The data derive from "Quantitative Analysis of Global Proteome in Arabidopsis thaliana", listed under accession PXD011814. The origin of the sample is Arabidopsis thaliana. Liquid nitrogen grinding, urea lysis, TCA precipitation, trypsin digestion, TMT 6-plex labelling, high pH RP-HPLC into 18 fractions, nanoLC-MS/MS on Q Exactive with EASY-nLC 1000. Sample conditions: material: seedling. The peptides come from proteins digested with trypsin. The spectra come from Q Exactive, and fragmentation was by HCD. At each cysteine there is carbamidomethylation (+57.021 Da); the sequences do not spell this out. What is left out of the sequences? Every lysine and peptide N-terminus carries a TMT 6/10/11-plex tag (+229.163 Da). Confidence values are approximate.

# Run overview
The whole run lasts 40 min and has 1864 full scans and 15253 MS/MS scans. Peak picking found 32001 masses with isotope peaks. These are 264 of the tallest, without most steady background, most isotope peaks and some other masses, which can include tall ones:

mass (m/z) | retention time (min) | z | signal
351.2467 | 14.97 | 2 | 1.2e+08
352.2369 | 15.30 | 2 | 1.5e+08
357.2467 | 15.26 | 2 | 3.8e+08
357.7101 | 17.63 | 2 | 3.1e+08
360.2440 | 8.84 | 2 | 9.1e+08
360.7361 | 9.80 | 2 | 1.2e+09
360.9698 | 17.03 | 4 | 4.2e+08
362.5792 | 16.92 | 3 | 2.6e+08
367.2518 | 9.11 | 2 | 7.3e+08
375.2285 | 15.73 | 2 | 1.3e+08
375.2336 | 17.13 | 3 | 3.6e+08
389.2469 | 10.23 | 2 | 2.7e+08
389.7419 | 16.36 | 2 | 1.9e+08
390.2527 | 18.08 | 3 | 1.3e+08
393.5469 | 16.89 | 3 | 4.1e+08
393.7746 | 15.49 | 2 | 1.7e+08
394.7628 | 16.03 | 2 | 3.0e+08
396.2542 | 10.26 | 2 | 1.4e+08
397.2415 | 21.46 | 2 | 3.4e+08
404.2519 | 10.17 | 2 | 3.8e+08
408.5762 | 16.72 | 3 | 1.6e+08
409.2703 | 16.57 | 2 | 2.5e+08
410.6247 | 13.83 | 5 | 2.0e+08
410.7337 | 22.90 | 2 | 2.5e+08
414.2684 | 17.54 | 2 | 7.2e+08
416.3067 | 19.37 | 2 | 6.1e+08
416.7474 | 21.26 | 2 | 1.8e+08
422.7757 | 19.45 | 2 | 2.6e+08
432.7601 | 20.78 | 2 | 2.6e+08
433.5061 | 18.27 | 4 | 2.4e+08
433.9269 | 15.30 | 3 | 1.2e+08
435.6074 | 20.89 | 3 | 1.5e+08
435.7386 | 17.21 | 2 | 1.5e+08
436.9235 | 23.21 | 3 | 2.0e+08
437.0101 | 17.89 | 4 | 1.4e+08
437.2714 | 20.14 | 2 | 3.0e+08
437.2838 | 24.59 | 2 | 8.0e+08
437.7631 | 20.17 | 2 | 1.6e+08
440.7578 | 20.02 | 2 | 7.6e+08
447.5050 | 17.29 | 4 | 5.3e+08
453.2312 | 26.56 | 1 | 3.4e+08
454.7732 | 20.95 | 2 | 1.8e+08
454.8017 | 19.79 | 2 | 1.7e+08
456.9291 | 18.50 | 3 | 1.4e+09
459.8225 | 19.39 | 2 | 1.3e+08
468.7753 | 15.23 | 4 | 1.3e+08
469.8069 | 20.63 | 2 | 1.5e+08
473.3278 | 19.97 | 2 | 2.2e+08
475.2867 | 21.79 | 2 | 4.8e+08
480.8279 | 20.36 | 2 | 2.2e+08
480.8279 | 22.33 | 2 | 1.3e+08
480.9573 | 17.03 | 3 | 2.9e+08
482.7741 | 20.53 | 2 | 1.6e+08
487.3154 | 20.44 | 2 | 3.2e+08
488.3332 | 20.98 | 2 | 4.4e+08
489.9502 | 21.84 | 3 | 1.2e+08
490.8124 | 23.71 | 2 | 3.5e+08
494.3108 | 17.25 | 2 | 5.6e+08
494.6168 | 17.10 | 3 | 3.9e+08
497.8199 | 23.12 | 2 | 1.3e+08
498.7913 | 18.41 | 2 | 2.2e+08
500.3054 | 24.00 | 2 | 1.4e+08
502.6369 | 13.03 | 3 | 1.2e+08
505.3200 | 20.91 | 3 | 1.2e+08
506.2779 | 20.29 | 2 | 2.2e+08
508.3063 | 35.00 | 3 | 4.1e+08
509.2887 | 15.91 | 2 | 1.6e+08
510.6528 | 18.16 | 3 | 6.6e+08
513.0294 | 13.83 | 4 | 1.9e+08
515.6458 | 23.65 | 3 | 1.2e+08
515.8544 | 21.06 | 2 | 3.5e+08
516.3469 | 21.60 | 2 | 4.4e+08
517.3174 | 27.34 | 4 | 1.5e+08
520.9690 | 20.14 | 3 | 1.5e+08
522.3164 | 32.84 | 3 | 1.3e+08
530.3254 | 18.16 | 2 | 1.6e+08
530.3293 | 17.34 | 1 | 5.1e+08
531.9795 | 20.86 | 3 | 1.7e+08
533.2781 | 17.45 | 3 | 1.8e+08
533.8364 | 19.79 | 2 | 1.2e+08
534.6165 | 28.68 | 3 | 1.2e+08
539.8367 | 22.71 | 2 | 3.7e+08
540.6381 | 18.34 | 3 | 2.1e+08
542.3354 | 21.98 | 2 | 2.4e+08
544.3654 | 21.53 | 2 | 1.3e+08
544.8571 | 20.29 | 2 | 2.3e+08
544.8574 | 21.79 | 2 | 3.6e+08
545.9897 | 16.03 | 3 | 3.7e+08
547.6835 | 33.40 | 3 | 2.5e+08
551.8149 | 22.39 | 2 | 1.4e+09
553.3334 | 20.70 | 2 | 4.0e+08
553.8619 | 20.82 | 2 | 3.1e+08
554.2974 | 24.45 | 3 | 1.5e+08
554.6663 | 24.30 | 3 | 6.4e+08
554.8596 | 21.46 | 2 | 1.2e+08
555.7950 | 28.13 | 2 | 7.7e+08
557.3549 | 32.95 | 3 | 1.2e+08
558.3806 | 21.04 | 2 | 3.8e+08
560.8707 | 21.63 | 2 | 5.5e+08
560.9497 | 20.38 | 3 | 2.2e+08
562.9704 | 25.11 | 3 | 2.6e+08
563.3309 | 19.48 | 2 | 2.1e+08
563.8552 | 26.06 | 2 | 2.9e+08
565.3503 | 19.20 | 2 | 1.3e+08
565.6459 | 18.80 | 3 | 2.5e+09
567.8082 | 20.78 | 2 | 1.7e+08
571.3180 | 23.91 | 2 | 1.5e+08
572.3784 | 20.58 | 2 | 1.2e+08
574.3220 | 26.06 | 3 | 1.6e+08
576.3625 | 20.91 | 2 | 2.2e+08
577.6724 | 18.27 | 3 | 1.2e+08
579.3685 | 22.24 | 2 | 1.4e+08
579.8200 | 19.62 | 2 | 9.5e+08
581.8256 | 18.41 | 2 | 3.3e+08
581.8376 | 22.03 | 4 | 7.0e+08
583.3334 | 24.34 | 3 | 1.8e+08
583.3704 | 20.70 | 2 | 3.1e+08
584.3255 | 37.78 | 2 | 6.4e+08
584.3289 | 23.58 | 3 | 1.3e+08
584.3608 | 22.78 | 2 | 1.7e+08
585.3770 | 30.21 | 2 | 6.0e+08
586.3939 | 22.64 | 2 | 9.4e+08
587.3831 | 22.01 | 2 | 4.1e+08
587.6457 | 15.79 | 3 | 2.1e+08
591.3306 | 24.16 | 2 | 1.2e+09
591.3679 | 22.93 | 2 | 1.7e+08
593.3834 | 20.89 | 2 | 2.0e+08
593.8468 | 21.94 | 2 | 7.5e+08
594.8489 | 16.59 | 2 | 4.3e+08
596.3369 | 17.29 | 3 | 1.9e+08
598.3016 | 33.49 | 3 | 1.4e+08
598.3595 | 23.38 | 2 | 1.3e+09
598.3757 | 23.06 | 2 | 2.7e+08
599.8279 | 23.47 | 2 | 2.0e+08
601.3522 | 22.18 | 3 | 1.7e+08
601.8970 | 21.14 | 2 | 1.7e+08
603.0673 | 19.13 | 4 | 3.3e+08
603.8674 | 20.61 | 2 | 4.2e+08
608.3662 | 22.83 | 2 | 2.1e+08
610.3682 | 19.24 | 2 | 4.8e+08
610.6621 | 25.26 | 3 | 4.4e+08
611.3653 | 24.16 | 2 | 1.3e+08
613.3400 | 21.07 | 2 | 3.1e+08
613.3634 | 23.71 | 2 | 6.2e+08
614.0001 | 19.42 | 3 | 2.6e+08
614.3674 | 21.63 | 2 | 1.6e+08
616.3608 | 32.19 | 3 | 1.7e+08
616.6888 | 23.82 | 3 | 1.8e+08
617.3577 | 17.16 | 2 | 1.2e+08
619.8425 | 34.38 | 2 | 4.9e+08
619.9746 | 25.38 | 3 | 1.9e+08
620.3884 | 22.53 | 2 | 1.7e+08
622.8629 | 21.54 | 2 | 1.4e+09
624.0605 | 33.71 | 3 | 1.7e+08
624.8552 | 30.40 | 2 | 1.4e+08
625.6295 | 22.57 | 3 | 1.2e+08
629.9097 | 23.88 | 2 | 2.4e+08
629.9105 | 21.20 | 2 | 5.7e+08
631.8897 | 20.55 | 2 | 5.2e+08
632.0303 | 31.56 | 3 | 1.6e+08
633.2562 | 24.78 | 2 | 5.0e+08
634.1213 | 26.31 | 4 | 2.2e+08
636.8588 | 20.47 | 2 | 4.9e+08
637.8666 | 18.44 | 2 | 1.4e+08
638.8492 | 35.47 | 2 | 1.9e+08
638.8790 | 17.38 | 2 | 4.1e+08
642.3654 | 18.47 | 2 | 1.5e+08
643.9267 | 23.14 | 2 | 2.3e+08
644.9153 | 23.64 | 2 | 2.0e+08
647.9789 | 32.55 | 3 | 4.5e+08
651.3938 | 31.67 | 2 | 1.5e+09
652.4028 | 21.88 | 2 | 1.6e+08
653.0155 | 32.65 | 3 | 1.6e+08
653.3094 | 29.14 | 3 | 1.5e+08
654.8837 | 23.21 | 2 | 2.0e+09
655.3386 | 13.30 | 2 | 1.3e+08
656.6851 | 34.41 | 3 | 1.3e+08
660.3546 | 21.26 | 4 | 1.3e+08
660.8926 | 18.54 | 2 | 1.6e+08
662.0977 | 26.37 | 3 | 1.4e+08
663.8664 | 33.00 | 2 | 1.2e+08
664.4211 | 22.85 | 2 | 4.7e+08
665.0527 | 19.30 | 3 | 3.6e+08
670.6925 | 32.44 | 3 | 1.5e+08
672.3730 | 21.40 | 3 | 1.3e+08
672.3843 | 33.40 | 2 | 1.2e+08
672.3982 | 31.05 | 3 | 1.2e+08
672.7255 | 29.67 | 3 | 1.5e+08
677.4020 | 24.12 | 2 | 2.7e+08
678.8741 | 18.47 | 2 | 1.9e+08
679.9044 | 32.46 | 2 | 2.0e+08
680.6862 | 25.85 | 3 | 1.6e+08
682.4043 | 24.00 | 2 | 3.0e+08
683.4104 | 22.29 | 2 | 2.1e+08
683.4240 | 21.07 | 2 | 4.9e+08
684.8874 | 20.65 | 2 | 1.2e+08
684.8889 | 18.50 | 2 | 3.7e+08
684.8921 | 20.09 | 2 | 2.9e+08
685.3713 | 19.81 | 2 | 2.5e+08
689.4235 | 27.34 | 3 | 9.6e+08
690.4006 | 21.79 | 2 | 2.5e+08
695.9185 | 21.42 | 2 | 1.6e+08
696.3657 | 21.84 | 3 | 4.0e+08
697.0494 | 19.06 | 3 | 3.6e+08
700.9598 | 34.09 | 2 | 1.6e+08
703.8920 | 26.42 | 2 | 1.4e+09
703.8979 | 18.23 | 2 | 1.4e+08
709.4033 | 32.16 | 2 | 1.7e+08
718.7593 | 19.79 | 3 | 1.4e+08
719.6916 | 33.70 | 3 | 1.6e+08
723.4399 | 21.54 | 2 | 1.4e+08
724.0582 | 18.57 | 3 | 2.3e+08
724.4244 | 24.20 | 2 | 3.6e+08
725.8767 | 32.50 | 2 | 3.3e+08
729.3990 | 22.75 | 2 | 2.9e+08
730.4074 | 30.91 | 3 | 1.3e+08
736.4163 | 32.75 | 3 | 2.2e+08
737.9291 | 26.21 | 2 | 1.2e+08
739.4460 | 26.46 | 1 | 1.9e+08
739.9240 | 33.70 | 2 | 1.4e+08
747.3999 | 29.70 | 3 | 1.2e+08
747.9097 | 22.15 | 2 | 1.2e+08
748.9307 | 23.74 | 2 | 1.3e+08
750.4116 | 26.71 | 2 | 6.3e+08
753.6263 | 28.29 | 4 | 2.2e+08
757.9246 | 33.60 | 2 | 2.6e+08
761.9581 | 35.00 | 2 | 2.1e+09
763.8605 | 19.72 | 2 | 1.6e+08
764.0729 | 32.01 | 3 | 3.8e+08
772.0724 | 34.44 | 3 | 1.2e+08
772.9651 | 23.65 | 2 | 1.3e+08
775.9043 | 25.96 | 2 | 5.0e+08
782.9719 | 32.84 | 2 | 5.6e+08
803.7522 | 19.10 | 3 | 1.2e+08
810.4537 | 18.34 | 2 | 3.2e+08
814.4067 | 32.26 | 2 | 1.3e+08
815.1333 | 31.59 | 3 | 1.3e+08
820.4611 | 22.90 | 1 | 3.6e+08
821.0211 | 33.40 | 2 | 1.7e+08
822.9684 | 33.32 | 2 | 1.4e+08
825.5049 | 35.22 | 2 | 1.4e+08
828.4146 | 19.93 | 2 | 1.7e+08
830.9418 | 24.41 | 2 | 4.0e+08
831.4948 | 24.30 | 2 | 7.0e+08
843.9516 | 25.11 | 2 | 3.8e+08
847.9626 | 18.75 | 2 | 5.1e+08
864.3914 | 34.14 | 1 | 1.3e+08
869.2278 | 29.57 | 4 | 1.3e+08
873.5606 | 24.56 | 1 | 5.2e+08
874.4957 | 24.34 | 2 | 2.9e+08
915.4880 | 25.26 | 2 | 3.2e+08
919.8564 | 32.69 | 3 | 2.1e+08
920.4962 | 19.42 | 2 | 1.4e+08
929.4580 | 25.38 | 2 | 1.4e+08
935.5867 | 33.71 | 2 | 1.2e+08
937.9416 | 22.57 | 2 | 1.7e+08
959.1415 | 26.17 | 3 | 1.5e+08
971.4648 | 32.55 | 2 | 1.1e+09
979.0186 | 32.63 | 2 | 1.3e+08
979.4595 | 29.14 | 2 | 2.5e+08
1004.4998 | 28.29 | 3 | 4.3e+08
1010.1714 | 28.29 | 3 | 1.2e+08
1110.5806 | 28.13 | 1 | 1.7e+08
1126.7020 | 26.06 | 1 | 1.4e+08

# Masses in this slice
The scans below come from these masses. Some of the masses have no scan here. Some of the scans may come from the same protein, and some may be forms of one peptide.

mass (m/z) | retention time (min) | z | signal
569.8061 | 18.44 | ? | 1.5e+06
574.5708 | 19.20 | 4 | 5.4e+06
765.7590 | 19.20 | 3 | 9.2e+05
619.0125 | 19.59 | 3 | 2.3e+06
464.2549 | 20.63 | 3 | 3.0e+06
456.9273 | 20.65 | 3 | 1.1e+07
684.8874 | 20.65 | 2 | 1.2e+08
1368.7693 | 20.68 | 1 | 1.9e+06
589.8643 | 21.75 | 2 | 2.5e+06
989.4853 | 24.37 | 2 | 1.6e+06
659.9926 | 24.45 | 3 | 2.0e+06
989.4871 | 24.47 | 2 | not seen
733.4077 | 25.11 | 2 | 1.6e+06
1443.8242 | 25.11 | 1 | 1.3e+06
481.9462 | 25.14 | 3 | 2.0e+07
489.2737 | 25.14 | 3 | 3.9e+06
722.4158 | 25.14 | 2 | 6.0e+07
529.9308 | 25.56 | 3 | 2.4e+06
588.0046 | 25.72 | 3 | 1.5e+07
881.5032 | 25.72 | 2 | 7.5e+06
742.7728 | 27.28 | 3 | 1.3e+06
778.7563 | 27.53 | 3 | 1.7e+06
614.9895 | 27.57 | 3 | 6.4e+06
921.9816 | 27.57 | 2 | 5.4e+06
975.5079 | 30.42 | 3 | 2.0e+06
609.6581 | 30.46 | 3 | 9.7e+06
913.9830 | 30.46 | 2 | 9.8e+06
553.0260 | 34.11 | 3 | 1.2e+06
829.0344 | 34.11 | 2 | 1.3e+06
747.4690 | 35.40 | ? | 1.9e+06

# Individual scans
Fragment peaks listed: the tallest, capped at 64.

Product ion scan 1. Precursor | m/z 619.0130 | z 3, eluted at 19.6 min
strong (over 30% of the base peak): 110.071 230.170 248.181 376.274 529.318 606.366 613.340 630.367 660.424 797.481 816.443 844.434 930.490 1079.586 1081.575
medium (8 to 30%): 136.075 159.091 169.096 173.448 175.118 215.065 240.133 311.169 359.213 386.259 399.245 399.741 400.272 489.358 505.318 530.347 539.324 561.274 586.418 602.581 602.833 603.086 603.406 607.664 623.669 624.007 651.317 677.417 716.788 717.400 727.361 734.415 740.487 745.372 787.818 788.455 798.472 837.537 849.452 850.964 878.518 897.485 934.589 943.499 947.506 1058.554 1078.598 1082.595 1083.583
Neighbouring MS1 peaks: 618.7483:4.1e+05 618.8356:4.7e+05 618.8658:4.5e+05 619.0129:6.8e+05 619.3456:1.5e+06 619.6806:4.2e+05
Sequences that fit: {"AVETWNQHGNLK": 0.99}
Annotated peaks:
110.071,imm(H)
159.091,imm(W)
230.170,whole tag
376.274,y1
399.245,y5²⁺
400.272,b2
489.358,y2
529.318,b3
603.406,y3
613.340,y8²⁺
630.367,b4
660.424,y4
788.455,a5
797.481,y5
816.443,b5
930.490,b6
1058.554,b7

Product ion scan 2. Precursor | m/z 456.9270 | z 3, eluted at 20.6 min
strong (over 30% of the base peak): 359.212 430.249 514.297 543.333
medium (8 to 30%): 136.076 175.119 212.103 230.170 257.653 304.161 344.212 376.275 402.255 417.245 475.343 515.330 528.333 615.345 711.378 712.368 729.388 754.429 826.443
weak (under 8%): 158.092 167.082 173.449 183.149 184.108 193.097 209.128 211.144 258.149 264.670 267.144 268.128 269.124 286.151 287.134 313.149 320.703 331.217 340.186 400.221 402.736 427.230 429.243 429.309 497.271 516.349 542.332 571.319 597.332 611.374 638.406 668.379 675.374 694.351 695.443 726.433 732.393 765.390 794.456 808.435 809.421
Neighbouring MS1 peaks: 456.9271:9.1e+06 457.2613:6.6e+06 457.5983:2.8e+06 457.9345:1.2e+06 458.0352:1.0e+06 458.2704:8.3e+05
Sequences that fit: {"EAIPNTPLER": 0.99}
Annotated peaks:
158.092,y1-NH3
175.119,y1
183.149,int. IP-CO
184.108,int. PN-CO
209.128,y3²⁺
211.144,int. IP
212.103,int. PN
230.170,whole tag
257.653,y4²⁺
286.151,y2-H2O
287.134,y2-NH3
304.161,y2
313.149,int. PNT
331.217,a1
340.186,int. PLE
359.212,b1
400.221,y3-NH3
402.255,a2
417.245,y3
430.249,b2
497.271,y4-NH3
514.297,y4
543.333,b3
597.332,y5-H2O
615.345,y5
711.378,y6-H2O
712.368,y6-NH3
726.433,a5
729.388,y6
754.429,b5
808.435,y7-H2O
809.421,y7-NH3
826.443,y7

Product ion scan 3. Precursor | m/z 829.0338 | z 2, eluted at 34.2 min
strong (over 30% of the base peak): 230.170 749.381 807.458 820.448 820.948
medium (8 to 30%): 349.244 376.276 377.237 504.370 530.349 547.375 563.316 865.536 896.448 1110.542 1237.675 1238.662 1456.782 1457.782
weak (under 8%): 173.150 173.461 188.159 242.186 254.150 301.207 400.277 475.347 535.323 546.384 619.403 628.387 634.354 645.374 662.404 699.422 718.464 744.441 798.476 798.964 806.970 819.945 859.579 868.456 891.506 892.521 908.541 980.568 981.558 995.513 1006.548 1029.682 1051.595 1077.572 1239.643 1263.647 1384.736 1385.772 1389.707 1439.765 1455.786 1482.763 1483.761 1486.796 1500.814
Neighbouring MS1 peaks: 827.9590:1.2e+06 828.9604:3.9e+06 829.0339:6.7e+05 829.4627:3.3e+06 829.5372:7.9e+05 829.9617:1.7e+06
Sequences that fit: {"AVLDAVTLVAVK": 0.90}
Annotated peaks:
230.170,whole tag
301.207,b1
376.276,y1
400.277,b2
475.347,y2
546.384,y3
628.387,b4
699.422,b5
859.579,y6
1029.682,y8

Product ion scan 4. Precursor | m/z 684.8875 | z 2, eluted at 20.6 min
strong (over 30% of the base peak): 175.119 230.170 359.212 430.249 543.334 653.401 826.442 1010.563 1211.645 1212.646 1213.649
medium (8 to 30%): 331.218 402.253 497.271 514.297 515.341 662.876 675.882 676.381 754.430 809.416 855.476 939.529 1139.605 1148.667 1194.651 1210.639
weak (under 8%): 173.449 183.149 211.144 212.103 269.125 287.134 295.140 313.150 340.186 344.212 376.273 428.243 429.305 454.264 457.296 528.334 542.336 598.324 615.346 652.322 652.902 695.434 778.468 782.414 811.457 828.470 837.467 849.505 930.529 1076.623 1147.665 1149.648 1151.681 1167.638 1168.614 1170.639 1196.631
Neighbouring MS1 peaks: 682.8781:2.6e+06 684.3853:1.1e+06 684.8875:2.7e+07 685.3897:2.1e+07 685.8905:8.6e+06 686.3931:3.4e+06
Same neutral mass as scan 2, in a different charge state and at about the same time. Recurring here: scan 2's b1, b2, b3, b5, y1, y4, y5 and y7.
Sequences that fit: {"EAIPNTPLER": 0.99}
Annotated peaks:
175.119,y1
183.149,int. IP-CO
211.144,int. IP
212.103,int. PN
230.170,whole tag
287.134,y2-NH3
295.140,int. PNT-H2O
313.150,int. PNT
331.218,a1
340.186,int. PLE
359.212,b1
402.253,a2
430.249,b2
497.271,y4-NH3
514.297,y4
515.341,a3
543.334,b3
598.324,y5-NH3
615.346,y5
675.882,prec-H2O²⁺
676.381,prec-NH3²⁺
754.430,b5
809.416,y7-NH3
826.442,y7
837.467,b6-H2O
855.476,b6
939.529,y8
1010.563,y9
1194.651,b9

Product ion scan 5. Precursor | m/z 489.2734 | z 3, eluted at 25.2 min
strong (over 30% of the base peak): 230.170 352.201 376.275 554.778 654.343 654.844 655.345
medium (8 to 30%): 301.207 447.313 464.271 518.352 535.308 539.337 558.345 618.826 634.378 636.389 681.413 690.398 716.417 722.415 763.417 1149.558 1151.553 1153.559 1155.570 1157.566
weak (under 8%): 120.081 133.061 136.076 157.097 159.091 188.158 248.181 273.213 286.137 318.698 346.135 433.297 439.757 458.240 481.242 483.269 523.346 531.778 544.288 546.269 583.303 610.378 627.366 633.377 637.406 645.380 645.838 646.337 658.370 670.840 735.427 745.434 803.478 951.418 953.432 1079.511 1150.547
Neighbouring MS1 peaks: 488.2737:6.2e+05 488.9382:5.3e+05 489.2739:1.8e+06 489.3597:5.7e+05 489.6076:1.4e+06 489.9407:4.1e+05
Sequences that fit: {"AYAVEASFK + a sodium ion in place of a proton (+21.982 Da) (site open)": 0.90}
Annotated peaks:
120.081,imm(F)
136.076,imm(Y)
230.170,whole tag
273.213,a1
301.207,b1
376.275,y1
464.271,b2
483.269,prec-H2O³⁺
523.346,y2
535.308,b3
583.303,y8²⁺
610.378,y3
634.378,b4
681.413,y4

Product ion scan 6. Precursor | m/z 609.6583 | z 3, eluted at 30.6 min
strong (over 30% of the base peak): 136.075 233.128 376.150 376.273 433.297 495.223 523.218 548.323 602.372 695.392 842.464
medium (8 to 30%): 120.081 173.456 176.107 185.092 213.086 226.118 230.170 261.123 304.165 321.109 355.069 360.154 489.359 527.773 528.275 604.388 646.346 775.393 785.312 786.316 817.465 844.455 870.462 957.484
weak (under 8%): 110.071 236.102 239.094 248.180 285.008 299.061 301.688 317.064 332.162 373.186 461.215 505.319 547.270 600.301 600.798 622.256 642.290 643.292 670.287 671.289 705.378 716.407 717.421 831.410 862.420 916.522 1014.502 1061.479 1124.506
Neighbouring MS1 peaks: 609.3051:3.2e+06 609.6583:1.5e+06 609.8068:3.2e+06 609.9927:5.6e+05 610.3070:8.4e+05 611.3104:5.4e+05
Sequences that fit: {"MEGVESFDVDIK": 0.90}
Annotated peaks:
120.081,imm(F)
230.170,whole tag
376.273,y1
489.359,y2
547.270,b3
604.388,y3
646.346,b4
775.393,b5
862.420,b6
1124.506,b8

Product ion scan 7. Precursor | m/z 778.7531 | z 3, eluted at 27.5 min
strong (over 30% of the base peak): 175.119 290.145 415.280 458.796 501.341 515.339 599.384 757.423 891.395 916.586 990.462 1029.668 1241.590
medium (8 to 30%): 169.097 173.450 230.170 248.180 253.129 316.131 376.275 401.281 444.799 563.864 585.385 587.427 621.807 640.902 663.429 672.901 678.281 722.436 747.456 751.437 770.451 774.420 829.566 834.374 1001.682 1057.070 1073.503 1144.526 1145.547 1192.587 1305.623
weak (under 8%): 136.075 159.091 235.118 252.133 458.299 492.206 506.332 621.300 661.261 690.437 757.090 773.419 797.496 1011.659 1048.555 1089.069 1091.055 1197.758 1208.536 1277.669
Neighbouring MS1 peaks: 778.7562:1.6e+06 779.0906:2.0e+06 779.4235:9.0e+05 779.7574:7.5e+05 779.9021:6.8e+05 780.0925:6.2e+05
Sequences that fit: {"KLESLPAM[Oxidation]VGGVWSDDR": 0.99}
Annotated peaks:
159.091,imm(W)
169.097,int. PA
175.119,y1
230.170,whole tag
290.145,y2
316.131,int. PAM[Oxidation]
415.280,b3²⁺
458.796,b4²⁺
492.206,y4
506.332,b5-H2O²⁺
515.339,b5²⁺
563.864,b6²⁺
587.427,b1
599.384,b7²⁺
661.261,y5-NH3
672.901,b8²⁺
678.281,y5
722.436,b9²⁺
757.423,prec-CH4SO³⁺
770.451,b11-H2O²⁺
834.374,y7
891.395,y8
916.586,b4
990.462,y9
1011.659,b5-H2O
1029.668,b5
1073.503,y10-CH4SO
1197.758,b7
1208.536,y11
1241.590,y12-CH4SO

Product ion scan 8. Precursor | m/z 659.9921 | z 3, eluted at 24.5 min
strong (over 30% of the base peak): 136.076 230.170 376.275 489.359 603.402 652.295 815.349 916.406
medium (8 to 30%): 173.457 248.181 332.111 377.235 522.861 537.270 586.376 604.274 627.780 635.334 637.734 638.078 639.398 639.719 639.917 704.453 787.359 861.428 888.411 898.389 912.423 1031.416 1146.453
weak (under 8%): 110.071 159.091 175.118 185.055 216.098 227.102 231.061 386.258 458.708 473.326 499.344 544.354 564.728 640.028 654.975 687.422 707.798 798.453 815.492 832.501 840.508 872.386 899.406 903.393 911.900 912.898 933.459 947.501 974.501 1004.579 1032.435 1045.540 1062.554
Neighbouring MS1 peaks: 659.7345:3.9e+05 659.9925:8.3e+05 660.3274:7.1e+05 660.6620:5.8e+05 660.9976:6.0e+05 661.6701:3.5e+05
Sequences that fit: {"FCDYTN[Deamidated]DQTNLK": 0.95}
Annotated peaks:
136.076,imm(Y)
216.098,int. TN
230.170,whole tag
231.061,int. N[Deamidated]D
376.275,y1
377.235,b1
489.359,y2
537.270,b2
586.376,y3-NH3
603.402,y3
652.295,b3
687.422,y4-NH3
704.453,y4
787.359,a4
815.349,b4
815.492,y5-NH3
832.501,y5
888.411,a5
898.389,b5-H2O
916.406,b5
1031.416,b6
1045.540,y7-NH3
1062.554,y7
1146.453,b7

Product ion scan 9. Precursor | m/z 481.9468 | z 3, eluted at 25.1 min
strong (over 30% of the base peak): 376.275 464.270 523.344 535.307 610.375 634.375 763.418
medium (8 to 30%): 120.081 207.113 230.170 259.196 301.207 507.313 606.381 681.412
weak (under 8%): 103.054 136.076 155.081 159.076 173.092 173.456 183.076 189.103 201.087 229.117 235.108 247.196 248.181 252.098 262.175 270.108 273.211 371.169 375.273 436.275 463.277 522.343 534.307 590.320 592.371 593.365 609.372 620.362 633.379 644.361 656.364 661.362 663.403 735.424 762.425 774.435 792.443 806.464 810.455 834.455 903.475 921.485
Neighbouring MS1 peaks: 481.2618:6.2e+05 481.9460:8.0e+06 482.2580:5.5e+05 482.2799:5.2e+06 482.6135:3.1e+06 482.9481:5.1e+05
Against scan 5, this peptide measures about 21.98 Da lighter. The peaks in common include scan 5's b1, b2, b3, b4, y1, y2, y3 and y4.
Sequences that fit: {"AYAVEASFK": 0.99}
Annotated peaks:
120.081,imm(F)
136.076,imm(Y)
159.076,int. AS
173.092,int. EA-CO
183.076,int. EA-H2O
201.087,int. EA
207.113,int. YA-CO
229.117,int. VE
230.170,whole tag
235.108,int. YA
262.175,y2²⁺
273.211,a1
301.207,b1
376.275,y1
436.275,a2
464.270,b2
507.313,a3
523.344,y2
535.307,b3
592.371,y3-H2O
606.381,a4
610.375,y3
634.375,b4
663.403,y4-H2O
681.412,y4
735.424,a5
763.418,b5
792.443,y5-H2O
806.464,a6
810.455,y5
834.455,b6
903.475,b7-H2O
921.485,b7

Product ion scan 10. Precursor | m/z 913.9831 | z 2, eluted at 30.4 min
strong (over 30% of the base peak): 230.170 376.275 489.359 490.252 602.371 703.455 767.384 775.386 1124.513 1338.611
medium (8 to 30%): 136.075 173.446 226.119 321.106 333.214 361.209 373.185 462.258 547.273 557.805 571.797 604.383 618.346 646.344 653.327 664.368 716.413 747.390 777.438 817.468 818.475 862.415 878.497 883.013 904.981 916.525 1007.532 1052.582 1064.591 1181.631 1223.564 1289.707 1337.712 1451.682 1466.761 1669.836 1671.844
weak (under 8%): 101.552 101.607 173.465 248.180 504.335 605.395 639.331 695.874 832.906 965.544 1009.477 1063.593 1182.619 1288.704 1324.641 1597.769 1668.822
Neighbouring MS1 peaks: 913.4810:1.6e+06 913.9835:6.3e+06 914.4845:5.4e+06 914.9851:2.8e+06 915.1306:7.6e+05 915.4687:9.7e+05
Same neutral mass as scan 6, at another charge and at about the same time. Recurring here: scan 6's b3, b4, b5, b6, b8, y1, y2 and y3.
Sequences that fit: {"MEGVESFDVDIK": 0.99}
Annotated peaks:
230.170,whole tag
333.214,a1
361.209,b1
376.275,y1
462.258,a2
489.359,y2
490.252,b2
547.273,b3
604.383,y3
618.346,a4
646.344,b4
703.455,y4
747.390,a5
775.386,b5
818.475,y5
862.415,b6
904.981,prec-H2O²⁺
965.544,y6
1009.477,b7
1052.582,y7
1124.513,b8
1181.631,y8
1223.564,b9
1337.712,y10
1338.611,b10
1451.682,b11
1466.761,y11

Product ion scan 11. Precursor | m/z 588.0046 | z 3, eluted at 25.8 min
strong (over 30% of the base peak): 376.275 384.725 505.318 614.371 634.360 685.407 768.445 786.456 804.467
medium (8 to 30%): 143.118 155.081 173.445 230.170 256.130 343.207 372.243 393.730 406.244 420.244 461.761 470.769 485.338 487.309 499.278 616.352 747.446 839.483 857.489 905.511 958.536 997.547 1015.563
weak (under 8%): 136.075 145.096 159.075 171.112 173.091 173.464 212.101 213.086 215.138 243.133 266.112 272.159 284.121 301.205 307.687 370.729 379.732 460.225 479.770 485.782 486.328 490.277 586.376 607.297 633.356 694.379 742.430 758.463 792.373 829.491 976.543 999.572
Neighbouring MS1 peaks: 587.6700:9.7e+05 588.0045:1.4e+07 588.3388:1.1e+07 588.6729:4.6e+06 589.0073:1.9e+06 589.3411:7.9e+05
Sequences that fit: {"AALEATATGLEEK": 0.99}
Annotated peaks:
143.118,int. GL-CO
145.096,int. AT-CO
155.081,int. AT-H2O
159.075,int. TG
171.112,int. GL
173.091,int. AT
215.138,int. LE-CO
230.170,whole tag
243.133,int. LE
272.159,int. TGL
301.205,b1
372.243,b2
376.275,y1
393.730,y5-H2O²⁺
479.770,y7-H2O²⁺
487.309,y2-H2O
505.318,y2
586.376,a4
614.371,b4
616.352,y3-H2O
634.360,y3
685.407,b5
747.446,y4
758.463,a6
768.445,b6-H2O
786.456,b6
804.467,y5
829.491,a7
839.483,b7-H2O
857.489,b7
905.511,y6
958.536,b8
976.543,y7
997.547,b9-H2O
1015.563,b9

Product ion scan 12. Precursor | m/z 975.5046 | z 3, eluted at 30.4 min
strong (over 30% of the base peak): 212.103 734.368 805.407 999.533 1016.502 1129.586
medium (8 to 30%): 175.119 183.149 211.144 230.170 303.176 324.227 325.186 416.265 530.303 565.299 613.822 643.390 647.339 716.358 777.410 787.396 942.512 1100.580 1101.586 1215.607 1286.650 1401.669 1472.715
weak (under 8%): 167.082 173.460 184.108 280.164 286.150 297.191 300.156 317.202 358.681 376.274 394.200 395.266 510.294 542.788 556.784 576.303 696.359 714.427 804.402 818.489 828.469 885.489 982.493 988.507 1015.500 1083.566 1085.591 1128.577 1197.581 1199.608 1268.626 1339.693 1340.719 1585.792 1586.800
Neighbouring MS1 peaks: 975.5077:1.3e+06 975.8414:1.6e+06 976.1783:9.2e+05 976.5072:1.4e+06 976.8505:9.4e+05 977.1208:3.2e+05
Sequences that fit: {"SVCASAPNIPIIADADTGGGNALNIQR": 0.99}
Annotated peaks:
175.119,y1
183.149,int. IP-CO
184.108,int. PN-CO
211.144,int. IP
212.103,int. PN
230.170,whole tag
286.150,y2-NH3
300.156,int. IAD
303.176,y2
317.202,b1
324.227,int. IPI
325.186,int. PNI
395.266,int. PIIA
510.294,int. PIIAD
530.303,y4
576.303,b3
643.390,y5
647.339,b4
714.427,y6
716.358,b5-H2O
734.368,b5
777.410,a6
787.396,b6-H2O
805.407,b6
828.469,y7
885.489,y8
942.512,y9
988.507,a8
999.533,y10
1016.502,b8
1100.580,y11
1101.586,a9
1129.586,b9
1215.607,y12
1268.626,y13-H2O
1286.650,y13
1401.669,y14
1472.715,y15
1585.792,y16
1586.800,y16 M+1

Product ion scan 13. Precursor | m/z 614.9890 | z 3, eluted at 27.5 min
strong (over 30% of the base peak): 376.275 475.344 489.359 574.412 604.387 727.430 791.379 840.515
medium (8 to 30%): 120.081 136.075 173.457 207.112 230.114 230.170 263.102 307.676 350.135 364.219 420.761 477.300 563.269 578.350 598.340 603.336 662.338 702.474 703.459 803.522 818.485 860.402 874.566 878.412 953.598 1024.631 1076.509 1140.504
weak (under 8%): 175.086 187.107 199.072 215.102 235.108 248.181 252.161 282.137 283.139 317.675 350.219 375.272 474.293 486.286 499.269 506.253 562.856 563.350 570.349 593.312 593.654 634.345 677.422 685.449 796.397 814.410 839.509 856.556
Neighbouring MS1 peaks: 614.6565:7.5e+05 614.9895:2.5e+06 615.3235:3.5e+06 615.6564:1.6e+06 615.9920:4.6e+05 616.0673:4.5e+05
Against scan 6, the neutral mass is about 15.99 Da heavier. Recurring here: scan 6's y1, y2 and y3. Moved by the same mass: that scan's b3 to 563.269, b4 to 662.338, b5 to 791.379, b6 to 878.412, b8 to 1140.504.
Sequences that fit: {"M[Oxidation]EGVESFDVDIK": 0.99}
Annotated peaks:
120.081,imm(F)
230.170,whole tag
350.135,int. SFD
376.275,y1
489.359,y2
499.269,b3-CH4SO
506.253,b2
563.269,b3
593.654,prec-CH4SO³⁺
598.340,b4-CH4SO
604.387,y3
634.345,a4
662.338,b4
685.449,y4-H2O
703.459,y4
791.379,b5
814.410,b6-CH4SO
818.485,y5
860.402,b6-H2O
878.412,b6
1076.509,b8-CH4SO
1140.504,b8

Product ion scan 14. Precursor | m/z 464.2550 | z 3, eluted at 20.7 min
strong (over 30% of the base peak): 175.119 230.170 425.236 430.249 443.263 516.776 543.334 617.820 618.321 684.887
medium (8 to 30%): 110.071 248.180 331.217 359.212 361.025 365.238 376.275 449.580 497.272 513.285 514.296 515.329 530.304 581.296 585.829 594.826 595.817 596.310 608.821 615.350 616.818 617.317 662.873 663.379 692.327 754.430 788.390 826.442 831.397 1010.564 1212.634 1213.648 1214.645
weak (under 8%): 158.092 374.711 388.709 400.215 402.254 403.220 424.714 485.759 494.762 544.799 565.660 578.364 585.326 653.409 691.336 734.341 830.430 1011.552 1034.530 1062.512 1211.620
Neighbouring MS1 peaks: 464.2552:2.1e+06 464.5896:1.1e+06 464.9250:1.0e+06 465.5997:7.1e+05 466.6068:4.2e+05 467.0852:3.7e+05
Sequences that fit: no peptide assigned

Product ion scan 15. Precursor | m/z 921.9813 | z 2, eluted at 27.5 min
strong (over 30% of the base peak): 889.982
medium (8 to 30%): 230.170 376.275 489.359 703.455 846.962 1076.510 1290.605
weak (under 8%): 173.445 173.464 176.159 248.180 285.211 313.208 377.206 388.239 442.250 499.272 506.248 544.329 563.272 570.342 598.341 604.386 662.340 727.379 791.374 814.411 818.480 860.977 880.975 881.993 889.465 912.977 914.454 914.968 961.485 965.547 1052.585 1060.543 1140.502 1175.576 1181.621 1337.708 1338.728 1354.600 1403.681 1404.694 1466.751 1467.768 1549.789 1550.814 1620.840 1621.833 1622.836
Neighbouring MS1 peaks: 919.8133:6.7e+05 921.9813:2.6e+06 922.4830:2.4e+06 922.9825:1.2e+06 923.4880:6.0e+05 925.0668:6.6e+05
Same neutral mass as scan 13, at another charge and at about the same time. The peaks in common include that scan's b4, b5, b8, y1, y2, y3, y4 and y5.
Sequences that fit: {"M[Oxidation]EGVESFDVDIK": 0.99}
Annotated peaks:
230.170,whole tag
376.275,y1
377.206,b1
442.250,b2-CH4SO
489.359,y2
499.272,b3-CH4SO
506.248,b2
563.272,b3
598.341,b4-CH4SO
604.386,y3
662.340,b4
703.455,y4
727.379,b5-CH4SO
791.374,b5
814.411,b6-CH4SO
818.480,y5
889.982,prec-CH4SO²⁺
912.977,prec-H2O²⁺
961.485,b7-CH4SO
965.547,y6
1052.585,y7
1076.510,b8-CH4SO
1140.502,b8
1175.576,b9-CH4SO
1181.621,y8
1290.605,b10-CH4SO
1337.708,y10
1354.600,b10
1403.681,b11-CH4SO
1404.694,b11-CH4SO M+1
1466.751,y11

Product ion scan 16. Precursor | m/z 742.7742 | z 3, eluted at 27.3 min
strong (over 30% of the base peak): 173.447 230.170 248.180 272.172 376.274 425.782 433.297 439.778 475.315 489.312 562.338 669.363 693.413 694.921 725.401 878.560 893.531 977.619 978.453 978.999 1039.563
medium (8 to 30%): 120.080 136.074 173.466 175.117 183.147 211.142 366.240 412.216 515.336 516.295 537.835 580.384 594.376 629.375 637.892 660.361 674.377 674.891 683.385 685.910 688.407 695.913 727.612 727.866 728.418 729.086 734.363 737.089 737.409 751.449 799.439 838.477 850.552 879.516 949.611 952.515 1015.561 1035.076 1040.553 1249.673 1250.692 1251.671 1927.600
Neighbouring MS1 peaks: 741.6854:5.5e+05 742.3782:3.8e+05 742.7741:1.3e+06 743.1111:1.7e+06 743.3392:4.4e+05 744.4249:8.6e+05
Sequences that fit: {"KGSFVPISNLYEGK": 0.99}
Annotated peaks:
120.080,imm(F)
136.074,imm(Y)
211.142,int. PI
230.170,whole tag
366.240,b3²⁺
376.274,y1
412.216,int. PISN
433.297,y2
439.778,b4²⁺
489.312,b5²⁺
537.835,b6²⁺
562.338,y3
594.376,b7²⁺
629.375,b8-NH3²⁺
637.892,b8²⁺
674.891,y10²⁺
685.910,b9-H2O²⁺
694.921,b9²⁺
725.401,y4
737.089,prec-NH3³⁺
751.449,b10²⁺
838.477,y5
850.552,a4
878.560,b4
952.515,y6
977.619,b5
1039.563,y7

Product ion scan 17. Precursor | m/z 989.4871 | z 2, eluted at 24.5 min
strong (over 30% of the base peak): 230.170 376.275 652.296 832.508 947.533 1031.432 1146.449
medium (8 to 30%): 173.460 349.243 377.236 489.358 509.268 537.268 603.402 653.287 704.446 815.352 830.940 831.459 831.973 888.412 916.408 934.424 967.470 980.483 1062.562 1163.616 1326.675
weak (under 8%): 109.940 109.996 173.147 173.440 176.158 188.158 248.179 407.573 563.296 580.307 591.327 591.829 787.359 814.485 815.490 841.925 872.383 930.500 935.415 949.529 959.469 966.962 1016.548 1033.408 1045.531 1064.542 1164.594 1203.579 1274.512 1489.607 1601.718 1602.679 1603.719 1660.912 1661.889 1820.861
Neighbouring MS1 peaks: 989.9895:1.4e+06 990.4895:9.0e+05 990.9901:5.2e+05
The same neutral mass as scan 8, at another charge and at about the same time. Recurring here: scan 8's b6, b7, y1, y2, y3, y4, y5 and y7.
Sequences that fit: {"FCDYTN[Deamidated]DQTNLK": 0.99}
Annotated peaks:
230.170,whole tag
349.243,a1
376.275,y1
377.236,b1
489.358,y2
509.268,a2
537.268,b2
603.402,y3
652.296,b3
704.446,y4
787.359,a4
814.485,y5-H2O
815.352,b4
815.490,y5-NH3
832.508,y5
888.412,a5
916.408,b5
930.500,y6-NH3
947.533,y6
980.483,prec-H2O²⁺
1031.432,b6
1045.531,y7-NH3
1062.562,y7
1146.449,b7
1163.616,y8
1274.512,b8
1326.675,y9
1489.607,b10
1601.718,y11
1602.679,b11

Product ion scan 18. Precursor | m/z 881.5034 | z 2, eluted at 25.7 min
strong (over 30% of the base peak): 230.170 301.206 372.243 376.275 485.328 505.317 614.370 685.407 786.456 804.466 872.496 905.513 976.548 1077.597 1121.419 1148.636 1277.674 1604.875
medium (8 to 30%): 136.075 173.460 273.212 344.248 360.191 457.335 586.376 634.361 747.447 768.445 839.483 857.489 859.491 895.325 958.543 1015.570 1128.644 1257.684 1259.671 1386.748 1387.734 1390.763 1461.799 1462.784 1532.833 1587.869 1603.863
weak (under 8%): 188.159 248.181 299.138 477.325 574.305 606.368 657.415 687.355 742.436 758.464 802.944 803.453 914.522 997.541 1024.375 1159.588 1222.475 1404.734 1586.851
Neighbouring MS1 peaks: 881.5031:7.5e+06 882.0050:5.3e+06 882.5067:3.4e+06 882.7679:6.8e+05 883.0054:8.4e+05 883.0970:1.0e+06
The same neutral mass as scan 11, in a different charge state and at about the same time. The peaks in common include scan 11's b9, y1, y2, y3, y4, y5, y6 and y7.
Sequences that fit: {"AALEATATGLEEK": 0.99}
Annotated peaks:
230.170,whole tag
273.212,a1
301.206,b1
344.248,a2
372.243,b2
376.275,y1
457.335,a3
485.328,b3
505.317,y2
586.376,a4
614.370,b4
634.361,y3
657.415,a5
685.407,b5
747.447,y4
758.464,a6
768.445,b6-H2O
786.456,b6
804.466,y5
839.483,b7-H2O
857.489,b7
872.496,prec-H2O²⁺
905.513,y6
958.543,b8
976.548,y7
997.541,b9-H2O
1015.570,b9
1077.597,y8
1128.644,b10
1148.636,y9
1257.684,b11
1259.671,y10-H2O
1277.674,y10
1390.763,y11
1461.799,y12

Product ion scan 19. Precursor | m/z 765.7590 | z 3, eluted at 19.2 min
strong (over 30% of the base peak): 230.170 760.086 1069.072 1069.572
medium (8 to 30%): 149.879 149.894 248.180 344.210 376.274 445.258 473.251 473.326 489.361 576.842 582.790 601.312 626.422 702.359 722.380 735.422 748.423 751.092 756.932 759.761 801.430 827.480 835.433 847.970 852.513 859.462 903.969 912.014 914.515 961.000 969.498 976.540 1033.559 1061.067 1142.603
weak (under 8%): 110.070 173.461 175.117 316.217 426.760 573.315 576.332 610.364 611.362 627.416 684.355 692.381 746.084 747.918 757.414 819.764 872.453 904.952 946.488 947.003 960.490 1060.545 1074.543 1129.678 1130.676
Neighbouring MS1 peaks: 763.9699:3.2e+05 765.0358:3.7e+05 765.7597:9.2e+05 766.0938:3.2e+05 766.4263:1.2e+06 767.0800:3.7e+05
Sequences that fit: {"NEGATVLCGGVRPEHLK": 0.99}
Annotated peaks:
110.070,imm(H)
230.170,whole tag
316.217,a1
344.210,b1
376.274,y1
426.760,y5²⁺
445.258,a2
473.251,b2
489.361,y2
573.315,a4
601.312,b4
611.362,y9²⁺
626.422,y3
684.355,b5-H2O
702.359,b5
722.380,b12²⁺
747.918,y11²⁺
748.423,y11²⁺ M+1
759.761,prec-H2O³⁺
760.086,prec-NH3³⁺
801.430,b6
835.433,b14²⁺
847.970,y13²⁺
852.513,y5
903.969,b15²⁺
912.014,y15²⁺
914.515,b7
960.490,b16²⁺
961.000,b16²⁺ M+1
976.540,y16²⁺
1074.543,b8

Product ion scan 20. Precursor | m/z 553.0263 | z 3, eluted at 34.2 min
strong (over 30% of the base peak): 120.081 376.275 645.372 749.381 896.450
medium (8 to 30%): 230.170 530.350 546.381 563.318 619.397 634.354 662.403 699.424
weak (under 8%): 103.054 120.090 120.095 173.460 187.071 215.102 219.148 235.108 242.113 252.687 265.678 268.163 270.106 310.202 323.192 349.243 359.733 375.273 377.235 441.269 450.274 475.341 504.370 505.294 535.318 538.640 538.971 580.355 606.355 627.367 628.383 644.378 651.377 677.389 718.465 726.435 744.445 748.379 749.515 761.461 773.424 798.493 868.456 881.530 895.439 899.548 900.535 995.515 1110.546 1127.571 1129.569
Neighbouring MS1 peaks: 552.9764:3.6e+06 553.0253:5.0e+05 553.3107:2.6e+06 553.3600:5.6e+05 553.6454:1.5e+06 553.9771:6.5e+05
The same neutral mass as scan 3, at another charge and at about the same time. The peaks in common include that scan's b4, b5, y1, y2 and y3.
Sequences that fit: {"AVLDAVTLVAVK": 0.99}
Annotated peaks:
230.170,whole tag
376.275,y1
475.341,y2
546.381,y3
628.383,b4
699.424,b5
798.493,b6
881.530,b7-H2O
899.548,b7

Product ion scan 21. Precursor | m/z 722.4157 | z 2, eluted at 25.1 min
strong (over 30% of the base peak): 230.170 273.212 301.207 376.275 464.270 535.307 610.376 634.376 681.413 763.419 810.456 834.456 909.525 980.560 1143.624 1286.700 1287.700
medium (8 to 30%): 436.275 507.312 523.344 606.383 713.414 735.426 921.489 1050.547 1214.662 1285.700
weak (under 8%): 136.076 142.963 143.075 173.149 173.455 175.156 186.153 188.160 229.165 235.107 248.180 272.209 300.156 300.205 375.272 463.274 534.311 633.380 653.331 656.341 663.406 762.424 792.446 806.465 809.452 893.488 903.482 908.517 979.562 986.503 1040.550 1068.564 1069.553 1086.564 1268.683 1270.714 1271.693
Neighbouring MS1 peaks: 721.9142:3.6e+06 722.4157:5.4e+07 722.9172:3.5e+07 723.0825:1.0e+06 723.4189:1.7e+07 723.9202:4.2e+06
Same neutral mass as scan 9, in a different charge state and at about the same time. Recurring here: scan 9's b5, b6, b7, y1, y2, y3, y4 and y5.
Sequences that fit: {"AYAVEASFK": 0.99}
Annotated peaks:
136.076,imm(Y)
230.170,whole tag
235.107,int. YA
273.212,a1
300.156,int. AVE
301.207,b1
376.275,y1
436.275,a2
464.270,b2
507.312,a3
523.344,y2
535.307,b3
606.383,a4
610.376,y3
634.376,b4
663.406,y4-H2O
681.413,y4
713.414,prec-H2O²⁺
735.426,a5
763.419,b5
792.446,y5-H2O
806.465,a6
810.456,y5
834.456,b6
893.488,a7
903.482,b7-H2O
909.525,y6
921.489,b7
980.560,y7
1050.547,b8-H2O
1068.564,b8
1143.624,y8

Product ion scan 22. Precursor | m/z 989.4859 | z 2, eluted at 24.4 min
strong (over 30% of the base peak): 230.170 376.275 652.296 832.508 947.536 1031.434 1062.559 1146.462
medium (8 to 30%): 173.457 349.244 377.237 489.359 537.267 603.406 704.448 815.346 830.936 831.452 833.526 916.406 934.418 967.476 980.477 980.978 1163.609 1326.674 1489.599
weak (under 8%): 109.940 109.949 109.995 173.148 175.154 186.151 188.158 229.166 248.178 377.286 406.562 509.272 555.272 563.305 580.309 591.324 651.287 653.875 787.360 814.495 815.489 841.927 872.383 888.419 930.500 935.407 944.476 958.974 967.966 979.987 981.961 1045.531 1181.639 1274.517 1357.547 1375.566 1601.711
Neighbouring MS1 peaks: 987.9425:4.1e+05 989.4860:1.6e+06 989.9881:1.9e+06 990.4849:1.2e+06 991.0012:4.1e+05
Same precursor as scan 17 and at about the same time. Recurring here: scan 17's y2, y3, y4, y5, y6, y7, y8 and y9.
Sequences that fit: {"FCDYTN[Deamidated]DQTNLK": 0.99}
Annotated peaks:
230.170,whole tag
349.244,a1
376.275,y1
377.237,b1
489.359,y2
509.272,a2
537.267,b2
603.406,y3
652.296,b3
704.448,y4
814.495,y5-H2O
815.489,y5-NH3
832.508,y5
916.406,b5
930.500,y6-NH3
947.536,y6
980.477,prec-H2O²⁺
980.978,prec-NH3²⁺
1031.434,b6
1045.531,y7-NH3
1062.559,y7
1146.462,b7
1163.609,y8
1274.517,b8
1326.674,y9
1357.547,b9-H2O
1375.566,b9
1489.599,b10

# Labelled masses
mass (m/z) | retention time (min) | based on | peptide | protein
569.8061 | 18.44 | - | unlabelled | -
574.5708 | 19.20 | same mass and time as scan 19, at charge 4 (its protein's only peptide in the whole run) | NEGATVLCGGVRPEHLK | ALDH10A9 (rests on one peptide)
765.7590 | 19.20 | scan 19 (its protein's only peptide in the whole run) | NEGATVLCGGVRPEHLK | ALDH10A9 (rests on one peptide)
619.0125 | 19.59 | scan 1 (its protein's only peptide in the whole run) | AVETWNQHGNLK | At4g24730 (rests on one peptide)
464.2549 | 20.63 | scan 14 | unlabelled | -
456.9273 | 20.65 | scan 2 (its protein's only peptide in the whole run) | EAIPNTPLER | rpl14 (rests on one peptide)
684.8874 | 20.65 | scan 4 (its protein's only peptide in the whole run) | EAIPNTPLER | rpl14 (rests on one peptide)
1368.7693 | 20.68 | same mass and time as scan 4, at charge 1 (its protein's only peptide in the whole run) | EAIPNTPLER | rpl14 (rests on one peptide)
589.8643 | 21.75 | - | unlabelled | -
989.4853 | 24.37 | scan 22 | FCDYTN[Deamidated]DQTNLK | TL17
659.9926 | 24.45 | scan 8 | FCDYTN[Deamidated]DQTNLK | TL17
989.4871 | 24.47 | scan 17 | FCDYTN[Deamidated]DQTNLK | TL17
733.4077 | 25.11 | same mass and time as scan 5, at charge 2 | AYAVEASFK plus a sodium ion in place of a proton (+21.982 Da), site not determined | TL17
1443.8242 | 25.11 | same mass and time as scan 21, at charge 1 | AYAVEASFK | TL17
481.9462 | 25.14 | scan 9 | AYAVEASFK | TL17
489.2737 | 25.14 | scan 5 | AYAVEASFK plus a sodium ion in place of a proton (+21.982 Da), site not determined | TL17
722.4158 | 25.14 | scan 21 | AYAVEASFK | TL17
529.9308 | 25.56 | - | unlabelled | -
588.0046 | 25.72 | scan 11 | AALEATATGLEEK | XK2
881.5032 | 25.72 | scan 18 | AALEATATGLEEK | XK2
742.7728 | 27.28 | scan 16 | KGSFVPISNLYEGK | XK2
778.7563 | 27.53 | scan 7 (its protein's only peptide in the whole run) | KLESLPAM[Oxidation]VGGVWSDDR | IMPA2 (rests on one peptide)
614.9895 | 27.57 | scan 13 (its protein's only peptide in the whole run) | M[Oxidation]EGVESFDVDIK | ATX1 (rests on one peptide)
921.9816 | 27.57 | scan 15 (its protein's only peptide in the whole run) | M[Oxidation]EGVESFDVDIK | ATX1 (rests on one peptide)
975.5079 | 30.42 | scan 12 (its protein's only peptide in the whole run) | SVCASAPNIPIIADADTGGGNALNIQR | At1g77060 (rests on one peptide)
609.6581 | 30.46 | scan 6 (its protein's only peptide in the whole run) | MEGVESFDVDIK | ATX1 (rests on one peptide)
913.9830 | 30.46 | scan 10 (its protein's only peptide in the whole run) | MEGVESFDVDIK | ATX1 (rests on one peptide)
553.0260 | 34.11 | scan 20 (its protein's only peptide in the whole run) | AVLDAVTLVAVK | RLK902 (rests on one peptide)
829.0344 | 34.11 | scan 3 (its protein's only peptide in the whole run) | AVLDAVTLVAVK | RLK902 (rests on one peptide)
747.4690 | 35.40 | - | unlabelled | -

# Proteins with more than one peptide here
- Scans 5, 8, 9, 17, 21 and 22: 2 peptides of Thylakoid lumenal 17.4 kDa protein, chloroplastic (TL17, P81760). These scans cover residues 116-127 and 154-162 of its 236 residues.
- Scans 11, 16 and 18: 2 peptides of Xylulose kinase 2 (XK2, Q949W8). These scans cover residues 235-247 and 501-514 of its 558 residues.